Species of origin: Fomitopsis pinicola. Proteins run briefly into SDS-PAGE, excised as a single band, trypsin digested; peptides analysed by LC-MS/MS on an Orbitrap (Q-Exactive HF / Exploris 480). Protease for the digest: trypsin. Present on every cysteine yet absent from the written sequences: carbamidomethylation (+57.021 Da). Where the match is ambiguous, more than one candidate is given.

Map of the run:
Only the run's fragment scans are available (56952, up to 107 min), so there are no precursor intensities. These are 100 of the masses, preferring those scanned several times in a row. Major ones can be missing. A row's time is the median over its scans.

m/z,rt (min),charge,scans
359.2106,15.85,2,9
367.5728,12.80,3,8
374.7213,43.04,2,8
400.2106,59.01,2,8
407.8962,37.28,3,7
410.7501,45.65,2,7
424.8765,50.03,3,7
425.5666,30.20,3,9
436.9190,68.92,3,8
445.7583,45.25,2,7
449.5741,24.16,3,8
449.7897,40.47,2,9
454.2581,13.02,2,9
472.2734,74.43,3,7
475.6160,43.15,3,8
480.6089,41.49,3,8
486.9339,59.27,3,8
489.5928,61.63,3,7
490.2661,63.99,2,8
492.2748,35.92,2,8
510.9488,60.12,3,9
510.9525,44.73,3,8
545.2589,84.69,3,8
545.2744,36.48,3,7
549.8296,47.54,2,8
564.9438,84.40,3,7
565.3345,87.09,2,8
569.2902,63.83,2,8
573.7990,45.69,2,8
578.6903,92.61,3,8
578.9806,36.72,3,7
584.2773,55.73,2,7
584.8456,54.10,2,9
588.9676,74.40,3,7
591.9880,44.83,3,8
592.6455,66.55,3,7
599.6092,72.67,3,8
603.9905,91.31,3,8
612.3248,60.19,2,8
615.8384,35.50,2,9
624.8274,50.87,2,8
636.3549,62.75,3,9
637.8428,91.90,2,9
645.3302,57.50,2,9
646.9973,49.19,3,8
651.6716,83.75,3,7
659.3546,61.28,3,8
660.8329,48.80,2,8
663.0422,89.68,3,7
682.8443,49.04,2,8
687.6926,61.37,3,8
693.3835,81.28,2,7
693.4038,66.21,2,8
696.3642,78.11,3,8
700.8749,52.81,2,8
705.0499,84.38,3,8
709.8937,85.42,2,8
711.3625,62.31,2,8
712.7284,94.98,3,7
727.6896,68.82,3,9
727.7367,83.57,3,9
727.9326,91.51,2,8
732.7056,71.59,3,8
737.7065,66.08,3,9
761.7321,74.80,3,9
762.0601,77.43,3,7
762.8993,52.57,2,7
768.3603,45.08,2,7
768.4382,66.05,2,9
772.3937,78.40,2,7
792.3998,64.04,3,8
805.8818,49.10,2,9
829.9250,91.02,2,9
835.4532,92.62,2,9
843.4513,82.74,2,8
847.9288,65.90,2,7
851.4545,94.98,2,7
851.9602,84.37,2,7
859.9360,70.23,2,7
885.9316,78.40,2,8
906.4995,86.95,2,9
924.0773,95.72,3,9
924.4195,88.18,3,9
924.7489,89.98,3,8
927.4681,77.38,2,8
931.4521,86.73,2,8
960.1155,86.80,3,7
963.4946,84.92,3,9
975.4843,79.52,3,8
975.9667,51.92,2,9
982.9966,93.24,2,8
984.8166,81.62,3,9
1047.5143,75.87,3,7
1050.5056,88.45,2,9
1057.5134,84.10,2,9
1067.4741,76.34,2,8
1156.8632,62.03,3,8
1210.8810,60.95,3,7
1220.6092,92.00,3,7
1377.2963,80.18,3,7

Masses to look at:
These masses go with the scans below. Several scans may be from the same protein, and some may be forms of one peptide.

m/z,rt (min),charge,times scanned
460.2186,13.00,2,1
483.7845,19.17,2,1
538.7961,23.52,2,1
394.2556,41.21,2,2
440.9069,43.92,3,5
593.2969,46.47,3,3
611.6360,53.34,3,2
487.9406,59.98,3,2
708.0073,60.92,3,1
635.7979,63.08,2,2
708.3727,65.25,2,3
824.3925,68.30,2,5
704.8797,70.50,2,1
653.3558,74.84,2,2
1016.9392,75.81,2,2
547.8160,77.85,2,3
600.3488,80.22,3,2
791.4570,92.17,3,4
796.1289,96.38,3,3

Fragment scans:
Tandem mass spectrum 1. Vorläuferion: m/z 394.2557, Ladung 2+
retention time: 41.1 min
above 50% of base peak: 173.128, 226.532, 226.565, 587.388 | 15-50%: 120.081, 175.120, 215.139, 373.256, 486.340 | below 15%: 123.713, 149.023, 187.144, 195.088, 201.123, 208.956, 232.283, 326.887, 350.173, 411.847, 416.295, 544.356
Peptide candidates:
1. SLTLVVR (confidence 0.80)
From: Peptide hydrolase (FOMPIDRAFT_1060019, S8E916, Fomitopsis schrenkii), if the peptide is right
Peak identities: 175.120 is y1, 373.256 is y3, 486.340 is y4, 587.388 is y5, 201.123 is b2, 173.128 is a2, 187.144 is internal-LT-28, 215.139 is internal-LT

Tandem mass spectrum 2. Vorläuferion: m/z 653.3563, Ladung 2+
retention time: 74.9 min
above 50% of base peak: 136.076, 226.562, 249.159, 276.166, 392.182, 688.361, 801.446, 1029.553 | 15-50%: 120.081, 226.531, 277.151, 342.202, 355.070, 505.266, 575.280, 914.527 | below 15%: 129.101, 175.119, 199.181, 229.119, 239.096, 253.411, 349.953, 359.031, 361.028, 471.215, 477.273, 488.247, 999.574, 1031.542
Peptide candidates:
1. YLDLIISPDTR (confidence 0.99)
From: Lysine--tRNA ligase (FOMPIDRAFT_1025114, S8DX32, Fomitopsis schrenkii)
Peak identities: 175.119 is y1, 276.166 is y2, 488.247 is y4, 575.280 is y5, 688.361 is y6, 801.446 is y7, 914.527 is y8, 1029.553 is y9, 277.151 is b2, 392.182 is b3, 505.266 is b4, 471.215 is y4-17, 249.159 is a2, 477.273 is a4, 229.119 is internal-LD, 342.202 is internal-LDL, 136.076 is imm(Y)

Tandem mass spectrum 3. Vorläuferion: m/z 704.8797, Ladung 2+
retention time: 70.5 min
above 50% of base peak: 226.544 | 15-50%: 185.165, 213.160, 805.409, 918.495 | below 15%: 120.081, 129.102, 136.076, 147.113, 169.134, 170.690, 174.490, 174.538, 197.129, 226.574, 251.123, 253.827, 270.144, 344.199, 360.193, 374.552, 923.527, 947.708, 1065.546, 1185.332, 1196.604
Peptide candidates:
1. LVMFLTDSQNIK (confidence 0.90)
From: Lysine--tRNA ligase (FOMPIDRAFT_1025114, S8DX32, Fomitopsis schrenkii)
Peak identities: 147.113 is y1, 805.409 is y7, 918.495 is y8, 1196.604 is y10, 213.160 is b2, 344.199 is b3, 129.102 is y1-18, 185.165 is a2, 120.081 is imm(F)

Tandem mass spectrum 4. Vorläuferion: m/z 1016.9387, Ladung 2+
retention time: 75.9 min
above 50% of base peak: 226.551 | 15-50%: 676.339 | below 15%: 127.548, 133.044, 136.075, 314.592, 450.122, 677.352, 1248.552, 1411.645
Peptide candidates:
1. EFCNAYTELNDPFEQR (confidence 0.60)
From: Lysine--tRNA ligase (FOMPIDRAFT_1025114, S8DX32, Fomitopsis schrenkii), if the peptide is right
Peak identities: 676.339 is y5, 1411.645 is y11, 133.044 is imm(C(cam)), 136.075 is imm(Y)

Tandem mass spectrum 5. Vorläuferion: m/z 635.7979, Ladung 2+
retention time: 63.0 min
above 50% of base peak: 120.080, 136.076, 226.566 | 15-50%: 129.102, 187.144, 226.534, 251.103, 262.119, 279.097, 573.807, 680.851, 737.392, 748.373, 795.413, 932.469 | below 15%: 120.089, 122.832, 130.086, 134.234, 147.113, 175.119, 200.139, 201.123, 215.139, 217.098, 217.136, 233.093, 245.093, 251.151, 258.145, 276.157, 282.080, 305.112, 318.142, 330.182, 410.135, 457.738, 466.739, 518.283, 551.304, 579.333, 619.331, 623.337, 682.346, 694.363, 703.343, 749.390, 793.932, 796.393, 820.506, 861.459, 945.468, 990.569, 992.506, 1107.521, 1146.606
Peptide candidates:
1. YDMIETLEEK (confidence 0.99)
From: Lysine--tRNA ligase (FOMPIDRAFT_1025114, S8DX32, Fomitopsis schrenkii)
Peak identities: 147.113 is y1, 276.157 is y2, 518.283 is y4, 619.331 is y5, 748.373 is y6, 861.459 is y7, 992.506 is y8, 1107.521 is y9, 279.097 is b2, 410.135 is b3, 129.102 is y1-18, 130.086 is y1-17, 258.145 is y2-18, 251.103 is a2, 136.076 is imm(Y)

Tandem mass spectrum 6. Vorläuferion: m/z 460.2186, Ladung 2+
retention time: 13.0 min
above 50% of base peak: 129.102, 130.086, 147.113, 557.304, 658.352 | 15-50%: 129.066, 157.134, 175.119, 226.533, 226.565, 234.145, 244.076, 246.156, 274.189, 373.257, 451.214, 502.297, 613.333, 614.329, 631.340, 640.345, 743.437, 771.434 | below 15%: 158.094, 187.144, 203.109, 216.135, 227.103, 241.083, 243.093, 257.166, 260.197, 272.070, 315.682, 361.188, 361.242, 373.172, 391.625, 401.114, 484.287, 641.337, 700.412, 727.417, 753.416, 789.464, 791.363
Peptide candidates:
1. QCEEVVR (confidence 0.99)
From: Peptide hydrolase (FOMPIDRAFT_1060019, S8E916, Fomitopsis schrenkii)
Peak identities: 175.119 is y1, 274.189 is y2, 373.257 is y3, 502.297 is y4, 631.340 is y5, 791.363 is y6, 158.094 is y1-17, 484.287 is y4-18, 613.333 is y5-18, 272.070 is b2-17, 401.114 is b3-17, 451.214 is parent-18^2

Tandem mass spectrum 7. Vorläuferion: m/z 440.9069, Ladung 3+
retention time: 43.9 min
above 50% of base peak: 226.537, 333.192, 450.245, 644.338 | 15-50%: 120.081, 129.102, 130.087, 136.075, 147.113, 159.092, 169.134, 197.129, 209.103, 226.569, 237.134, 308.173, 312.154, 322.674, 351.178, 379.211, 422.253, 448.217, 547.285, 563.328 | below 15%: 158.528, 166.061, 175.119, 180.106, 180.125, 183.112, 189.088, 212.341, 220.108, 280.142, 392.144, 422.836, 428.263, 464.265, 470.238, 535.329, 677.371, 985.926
Peptide candidates:
1. VHAAALNPVDWK (confidence 0.99)
From: Enoyl reductase (ER) domain-containing protein (FOMPIDRAFT_1023738, S8FFX6, Fomitopsis schrenkii)
Peak identities: 147.113 is y1, 333.192 is y2, 448.217 is y3, 547.285 is y4, 644.338 is y5, 322.674 is y5^2, 237.134 is b2, 308.173 is b3, 379.211 is b4, 450.245 is b5, 563.328 is b6, 677.371 is b7, 129.102 is y1-18, 130.087 is y1-17, 422.253 is a5, 169.134 is internal-PV-28, 197.129 is internal-PV, 209.103 is internal-HA, 280.142 is internal-HAA, 312.154 is internal-PVD, 351.178 is internal-HAAA, 159.092 is imm(W)

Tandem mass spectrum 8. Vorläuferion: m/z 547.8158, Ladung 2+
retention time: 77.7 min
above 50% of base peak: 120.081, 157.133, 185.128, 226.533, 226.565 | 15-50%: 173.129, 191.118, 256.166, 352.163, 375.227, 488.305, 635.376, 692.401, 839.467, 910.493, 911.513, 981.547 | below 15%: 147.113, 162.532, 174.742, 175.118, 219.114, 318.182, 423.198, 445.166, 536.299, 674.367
Peptide candidates:
1. IAAFGFLVEK (confidence 0.99)
From: Enoyl reductase (ER) domain-containing protein (FOMPIDRAFT_1023738, S8FFX6, Fomitopsis schrenkii)
Peak identities: 147.113 is y1, 375.227 is y3, 488.305 is y4, 635.376 is y5, 692.401 is y6, 839.467 is y7, 910.493 is y8, 981.547 is y9, 185.128 is b2, 256.166 is b3, 157.133 is a2, 191.118 is internal-AF-28, 219.114 is internal-AF, 318.182 is internal-GFL, 352.163 is internal-FGF, 120.081 is imm(F)

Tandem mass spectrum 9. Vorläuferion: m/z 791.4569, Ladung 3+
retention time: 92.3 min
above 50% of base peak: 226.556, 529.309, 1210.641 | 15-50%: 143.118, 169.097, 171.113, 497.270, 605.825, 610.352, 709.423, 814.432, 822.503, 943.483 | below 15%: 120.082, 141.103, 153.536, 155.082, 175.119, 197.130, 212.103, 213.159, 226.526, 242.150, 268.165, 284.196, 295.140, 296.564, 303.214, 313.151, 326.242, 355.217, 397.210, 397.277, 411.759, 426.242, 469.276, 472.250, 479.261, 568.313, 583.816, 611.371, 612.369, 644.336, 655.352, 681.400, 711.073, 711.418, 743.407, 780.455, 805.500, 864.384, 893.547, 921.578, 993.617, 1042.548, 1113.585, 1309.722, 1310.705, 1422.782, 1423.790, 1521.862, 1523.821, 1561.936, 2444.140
Peptide candidates:
1. AVAPGGTLAIVLVPAVEAVDPEKR (confidence 0.95)
From: Enoyl reductase (ER) domain-containing protein (FOMPIDRAFT_1023738, S8FFX6, Fomitopsis schrenkii)
Peak identities: 175.119 is y1, 303.214 is y2, 529.309 is y4, 644.336 is y5, 743.407 is y6, 814.432 is y7, 943.483 is y8, 472.250 is y8^2, 1042.548 is y9, 1113.585 is y10, 1210.641 is y11, 605.825 is y11^2, 1309.722 is y12, 655.352 is y12^2, 1422.782 is y13, 1521.862 is y14, 711.073 is y21^3, 171.113 is b2, 242.150 is b3, 143.118 is a2, 141.103 is internal-AP-28, 155.082 is internal-PG, 169.097 is internal-AP, 197.130 is internal-VP, 212.103 is internal-PGG, 213.159 is internal-IV, 268.165 is internal-VAP, 284.196 is internal-AIV, 313.151 is internal-PGGT, 326.242 is internal-IVL, 397.210 is internal-PAVE, 397.277 is internal-LAIV, 497.270 is internal-PGGTLA, 1423.790 is y13 13C

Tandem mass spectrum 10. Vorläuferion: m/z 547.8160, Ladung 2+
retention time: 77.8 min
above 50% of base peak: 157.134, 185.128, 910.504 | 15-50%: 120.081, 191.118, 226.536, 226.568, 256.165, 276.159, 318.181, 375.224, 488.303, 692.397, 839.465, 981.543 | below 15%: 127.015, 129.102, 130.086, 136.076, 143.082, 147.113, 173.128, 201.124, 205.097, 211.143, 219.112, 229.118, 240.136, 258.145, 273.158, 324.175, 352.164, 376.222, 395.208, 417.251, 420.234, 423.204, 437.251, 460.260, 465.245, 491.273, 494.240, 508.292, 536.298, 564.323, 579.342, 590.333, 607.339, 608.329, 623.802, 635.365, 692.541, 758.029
The same precursor as scan 8 and at about the same time. The peaks in common include that scan's b3, y1, y3, y4, y6, y7, y8 and y9.
Peptide candidates:
1. IAAFGFLVEK (confidence 0.99)
From: Enoyl reductase (ER) domain-containing protein (FOMPIDRAFT_1023738, S8FFX6, Fomitopsis schrenkii)
Peak identities: 147.113 is y1, 276.159 is y2, 375.224 is y3, 488.303 is y4, 692.397 is y6, 839.465 is y7, 420.234 is y7^2, 910.504 is y8, 981.543 is y9, 491.273 is y9^2, 185.128 is b2, 256.165 is b3, 460.260 is b5, 129.102 is y1-18, 130.086 is y1-17, 258.145 is y2-18, 157.134 is a2, 143.082 is internal-AA, 191.118 is internal-AF-28, 201.124 is internal-VE-28, 205.097 is internal-FG, 219.112 is internal-AF, 229.118 is internal-VE, 318.181 is internal-GFL, 352.164 is internal-FGF, 417.251 is internal-GFLV, 423.204 is internal-AFGF, 120.081 is imm(F)

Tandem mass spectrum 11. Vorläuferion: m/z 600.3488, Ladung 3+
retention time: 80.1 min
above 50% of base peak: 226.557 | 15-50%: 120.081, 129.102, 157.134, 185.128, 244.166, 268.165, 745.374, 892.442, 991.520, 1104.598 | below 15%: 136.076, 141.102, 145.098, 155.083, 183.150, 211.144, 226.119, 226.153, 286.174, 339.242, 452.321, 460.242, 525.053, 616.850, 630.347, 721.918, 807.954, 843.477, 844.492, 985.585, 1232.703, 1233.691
Peptide candidates:
1. IATAPIKLVFDAVSEPK (confidence 0.99)
From: Enoyl reductase (ER) domain-containing protein (FOMPIDRAFT_1023738, S8FFX6, Fomitopsis schrenkii)
Peak identities: 244.166 is y2, 460.242 is y4, 630.347 is y6, 745.374 is y7, 892.442 is y8, 991.520 is y9, 1104.598 is y10, 1232.703 is y11, 616.850 is y11^2, 721.918 is y13^2, 807.954 is y15^2, 843.477 is y16^2, 185.128 is b2, 286.174 is b3, 129.102 is y1-18, 268.165 is b3-18, 157.134 is a2, 183.150 is internal-PI-28, 211.144 is internal-PI, 339.242 is internal-PIK, 452.321 is internal-PIKL, 120.081 is imm(F)

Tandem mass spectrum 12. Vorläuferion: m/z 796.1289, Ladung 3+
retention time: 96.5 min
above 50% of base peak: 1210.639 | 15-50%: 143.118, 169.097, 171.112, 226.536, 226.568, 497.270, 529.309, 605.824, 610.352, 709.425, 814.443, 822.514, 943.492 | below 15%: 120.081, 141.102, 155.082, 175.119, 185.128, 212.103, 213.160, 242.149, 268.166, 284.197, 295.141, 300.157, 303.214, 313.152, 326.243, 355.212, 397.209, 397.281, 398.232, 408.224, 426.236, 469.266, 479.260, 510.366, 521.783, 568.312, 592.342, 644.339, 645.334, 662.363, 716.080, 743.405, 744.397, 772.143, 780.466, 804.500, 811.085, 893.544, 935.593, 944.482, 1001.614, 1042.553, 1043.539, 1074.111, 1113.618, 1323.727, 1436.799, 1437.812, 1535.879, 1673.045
Peptide candidates: none found

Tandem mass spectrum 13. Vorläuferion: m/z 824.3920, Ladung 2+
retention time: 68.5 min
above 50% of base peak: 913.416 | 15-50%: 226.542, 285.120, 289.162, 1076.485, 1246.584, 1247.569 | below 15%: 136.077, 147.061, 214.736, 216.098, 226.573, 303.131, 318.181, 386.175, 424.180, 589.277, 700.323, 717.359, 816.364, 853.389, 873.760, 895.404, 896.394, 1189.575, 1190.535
Peptide candidates:
1. TNSVGLYPPWEDGGR (confidence 0.99)
From: Enoyl reductase (ER) domain-containing protein (FOMPIDRAFT_1023738, S8FFX6, Fomitopsis schrenkii)
Peak identities: 289.162 is y3, 816.364 is y7, 913.416 is y8, 1076.485 is y9, 1189.575 is y10, 1246.584 is y11, 216.098 is b2, 303.131 is b3, 386.175 is y4-18, 895.404 is y8-18, 896.394 is y8-17, 285.120 is b3-18, 717.359 is b7-18, 136.077 is imm(Y)

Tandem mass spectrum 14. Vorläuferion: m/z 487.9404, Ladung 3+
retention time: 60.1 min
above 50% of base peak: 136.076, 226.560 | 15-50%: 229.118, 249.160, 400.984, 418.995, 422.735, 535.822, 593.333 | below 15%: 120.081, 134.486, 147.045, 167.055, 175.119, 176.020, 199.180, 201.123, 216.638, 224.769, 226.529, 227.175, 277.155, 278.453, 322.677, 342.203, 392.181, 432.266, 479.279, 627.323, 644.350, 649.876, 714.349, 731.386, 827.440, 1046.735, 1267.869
Compared with scan 2, the neutral mass is about 156.10 Da heavier. Shared peaks include scan 2's b2, b3 and y1. Shifted by that mass: that scan's y2 to 432.266 (y3 here), y4 to 644.350 (y5 here), y5 to 731.386 (y6 here).
Peptide candidates:
1. YLDLIISPDTRR (confidence 0.99)
From: Lysine--tRNA ligase (FOMPIDRAFT_1025114, S8DX32, Fomitopsis schrenkii)
Peak identities: 175.119 is y1, 432.266 is y3, 216.638 is y3^2, 644.350 is y5, 322.677 is y5^2, 731.386 is y6, 422.735 is y7^2, 479.279 is y8^2, 535.822 is y9^2, 593.333 is y10^2, 649.876 is y11^2, 277.155 is b2, 392.181 is b3, 627.323 is y5-17, 714.349 is y6-17, 827.440 is y7-17, 249.160 is a2, 199.180 is internal-LI-28, 201.123 is internal-IS, 227.175 is internal-LI, 229.118 is internal-LD, 342.203 is internal-LDL, 136.076 is imm(Y)

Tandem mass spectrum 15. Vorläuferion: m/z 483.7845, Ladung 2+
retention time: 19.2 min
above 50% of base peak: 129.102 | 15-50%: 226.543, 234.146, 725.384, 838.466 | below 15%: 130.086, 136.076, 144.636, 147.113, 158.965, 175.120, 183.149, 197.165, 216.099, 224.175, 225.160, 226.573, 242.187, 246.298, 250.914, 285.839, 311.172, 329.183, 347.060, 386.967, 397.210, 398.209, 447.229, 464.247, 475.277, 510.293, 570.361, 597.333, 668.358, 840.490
Peptide candidates:
1. KLGASLYSK (confidence 0.99)
From: Enoyl reductase (ER) domain-containing protein (FOMPIDRAFT_1023738, S8FFX6, Fomitopsis schrenkii)
Peak identities: 147.113 is y1, 234.146 is y2, 397.210 is y3, 510.293 is y4, 597.333 is y5, 668.358 is y6, 725.384 is y7, 838.466 is y8, 242.187 is b2, 570.361 is b6, 129.102 is y1-18, 130.086 is y1-17, 224.175 is b2-18, 225.160 is b2-17, 475.277 is parent-17^2, 216.099 is internal-GAS, 329.183 is internal-LGAS, 136.076 is imm(Y)

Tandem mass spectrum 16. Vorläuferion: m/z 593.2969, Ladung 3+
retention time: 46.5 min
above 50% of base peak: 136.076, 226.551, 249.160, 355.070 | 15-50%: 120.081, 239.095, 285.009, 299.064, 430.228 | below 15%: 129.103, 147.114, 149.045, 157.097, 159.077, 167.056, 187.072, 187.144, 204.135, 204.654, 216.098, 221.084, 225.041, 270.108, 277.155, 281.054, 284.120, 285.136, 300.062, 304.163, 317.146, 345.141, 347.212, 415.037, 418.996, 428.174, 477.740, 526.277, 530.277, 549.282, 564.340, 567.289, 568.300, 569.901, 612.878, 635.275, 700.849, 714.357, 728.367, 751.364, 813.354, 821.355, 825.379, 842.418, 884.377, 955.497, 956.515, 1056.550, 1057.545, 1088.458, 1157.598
Peptide candidates:
1. YLTGGETTLQFHPEGK (confidence 0.99)
From: Lysine--tRNA ligase (FOMPIDRAFT_1025114, S8DX32, Fomitopsis schrenkii)
Peak identities: 147.114 is y1, 204.135 is y2, 430.228 is y4, 567.289 is y5, 714.357 is y6, 842.418 is y7, 955.497 is y8, 1056.550 is y9, 1157.598 is y10, 700.849 is y13^2, 751.364 is y14^2, 277.155 is b2, 129.103 is y1-18, 549.282 is y5-18, 249.160 is a2, 216.098 is internal-TGG, 345.141 is internal-TGGE, 526.277 is internal-LQFH, 120.081 is imm(F), 136.076 is imm(Y), 1057.545 is y9 13C

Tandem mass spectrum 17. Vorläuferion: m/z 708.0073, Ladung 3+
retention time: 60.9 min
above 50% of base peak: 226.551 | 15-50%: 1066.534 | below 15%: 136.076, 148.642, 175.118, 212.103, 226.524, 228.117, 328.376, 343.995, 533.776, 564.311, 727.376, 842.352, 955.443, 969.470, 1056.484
Peptide candidates:
1. AEGPKDEDLTPNQYFELR (confidence 0.90)
From: Lysine--tRNA ligase (FOMPIDRAFT_1025114, S8DX32, Fomitopsis schrenkii)
Peak identities: 175.118 is y1, 564.311 is y4, 727.376 is y5, 969.470 is y7, 1066.534 is y8, 533.776 is y8^2, 842.352 is b8, 955.443 is b9, 1056.484 is b10, 136.076 is imm(Y)

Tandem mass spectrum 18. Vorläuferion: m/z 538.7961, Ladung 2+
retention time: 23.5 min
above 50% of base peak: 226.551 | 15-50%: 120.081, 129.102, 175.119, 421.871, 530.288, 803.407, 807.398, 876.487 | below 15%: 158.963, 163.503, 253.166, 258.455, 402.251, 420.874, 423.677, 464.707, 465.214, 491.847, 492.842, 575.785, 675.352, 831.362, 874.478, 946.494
Peptide candidates:
1. LRFEEQVR (confidence 0.95)
From: Lysine--tRNA ligase (FOMPIDRAFT_1025114, S8DX32, Fomitopsis schrenkii)
Peak identities: 175.119 is y1, 402.251 is y3, 807.398 is y6, 675.352 is b5, 803.407 is b6, 253.166 is b2-17, 530.288 is parent-17^2, 120.081 is imm(F)

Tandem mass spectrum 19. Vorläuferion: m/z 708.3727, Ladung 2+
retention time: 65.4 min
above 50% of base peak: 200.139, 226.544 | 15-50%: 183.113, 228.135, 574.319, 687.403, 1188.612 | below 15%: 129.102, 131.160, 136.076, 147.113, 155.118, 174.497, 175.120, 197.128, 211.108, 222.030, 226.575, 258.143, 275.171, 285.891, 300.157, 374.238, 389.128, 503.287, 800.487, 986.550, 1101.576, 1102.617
Peptide candidates:
1. NLSDDALLAEVQK (confidence 0.99)
From: Enoyl reductase (ER) domain-containing protein (FOMPIDRAFT_1023738, S8FFX6, Fomitopsis schrenkii)
Peak identities: 147.113 is y1, 275.171 is y2, 374.238 is y3, 503.287 is y4, 574.319 is y5, 687.403 is y6, 800.487 is y7, 986.550 is y9, 1101.576 is y10, 1188.612 is y11, 228.135 is b2, 129.102 is y1-18, 258.143 is y2-17, 211.108 is b2-17, 200.139 is a2, 300.157 is internal-DAL, 389.128 is internal-SDDA

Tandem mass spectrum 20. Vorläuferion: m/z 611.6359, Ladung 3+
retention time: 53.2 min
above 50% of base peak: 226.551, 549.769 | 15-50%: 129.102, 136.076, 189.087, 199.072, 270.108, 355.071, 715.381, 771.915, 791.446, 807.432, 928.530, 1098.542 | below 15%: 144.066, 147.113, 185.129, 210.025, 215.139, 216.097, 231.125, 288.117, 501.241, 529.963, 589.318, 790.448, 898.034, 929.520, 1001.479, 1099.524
Peptide candidates:
1. TNSVGLYPPWEDGGRGK (confidence 0.90)
From: Enoyl reductase (ER) domain-containing protein (FOMPIDRAFT_1023738, S8FFX6, Fomitopsis schrenkii)
Peak identities: 147.113 is y1, 1001.479 is y9, 501.241 is y9^2, 549.769 is y10^2, 216.097 is b2, 129.102 is y1-18, 199.072 is b2-17, 136.076 is imm(Y)

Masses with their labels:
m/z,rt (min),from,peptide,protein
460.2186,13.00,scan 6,QCEEVVR,Peptide hydrolase (S8E916)
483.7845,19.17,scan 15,KLGASLYSK,Enoyl reductase (ER) domain-containing protein (S8FFX6)
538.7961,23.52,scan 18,LRFEEQVR,Lysine--tRNA ligase (S8DX32)
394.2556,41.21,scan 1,SLTLVVR (uncertain),"Peptide hydrolase (S8E916), if the peptide is right"
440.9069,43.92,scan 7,VHAAALNPVDWK,Enoyl reductase (ER) domain-containing protein (S8FFX6)
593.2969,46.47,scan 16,YLTGGETTLQFHPEGK,Lysine--tRNA ligase (S8DX32)
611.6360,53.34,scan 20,TNSVGLYPPWEDGGRGK,Enoyl reductase (ER) domain-containing protein (S8FFX6)
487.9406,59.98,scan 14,YLDLIISPDTRR,Lysine--tRNA ligase (S8DX32)
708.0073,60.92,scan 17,AEGPKDEDLTPNQYFELR,Lysine--tRNA ligase (S8DX32)
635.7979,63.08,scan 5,YDMIETLEEK,Lysine--tRNA ligase (S8DX32)
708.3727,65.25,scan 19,NLSDDALLAEVQK,Enoyl reductase (ER) domain-containing protein (S8FFX6)
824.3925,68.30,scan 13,TNSVGLYPPWEDGGR,Enoyl reductase (ER) domain-containing protein (S8FFX6)
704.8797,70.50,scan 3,LVMFLTDSQNIK,Lysine--tRNA ligase (S8DX32)
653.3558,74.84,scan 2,YLDLIISPDTR,Lysine--tRNA ligase (S8DX32)
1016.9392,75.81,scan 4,EFCNAYTELNDPFEQR (uncertain),"Lysine--tRNA ligase (S8DX32), if the peptide is right"
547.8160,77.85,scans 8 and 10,IAAFGFLVEK,Enoyl reductase (ER) domain-containing protein (S8FFX6)
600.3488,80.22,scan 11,IATAPIKLVFDAVSEPK,Enoyl reductase (ER) domain-containing protein (S8FFX6)
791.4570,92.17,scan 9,AVAPGGTLAIVLVPAVEAVDPEKR,Enoyl reductase (ER) domain-containing protein (S8FFX6)
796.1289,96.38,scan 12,unknown,-

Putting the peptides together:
- Scans 2, 3, 5, 14, 16, 17 and 18: 7 peptides of Lysine--tRNA ligase (FOMPIDRAFT_1025114, S8DX32, Fomitopsis schrenkii). These scans cover residues 51-68, 222-233, 355-370, 387-396, 503-510 and 547-558 of its 582 residues. Scan 4 may belong here too.
- Scans 7, 8, 9, 10, 11, 13, 15, 19 and 20: 8 peptides of Enoyl reductase (ER) domain-containing protein (FOMPIDRAFT_1023738, S8FFX6, Fomitopsis schrenkii). These scans cover residues 35-56, 143-159, 214-243, 251-274 and 289-297 of its 346 residues.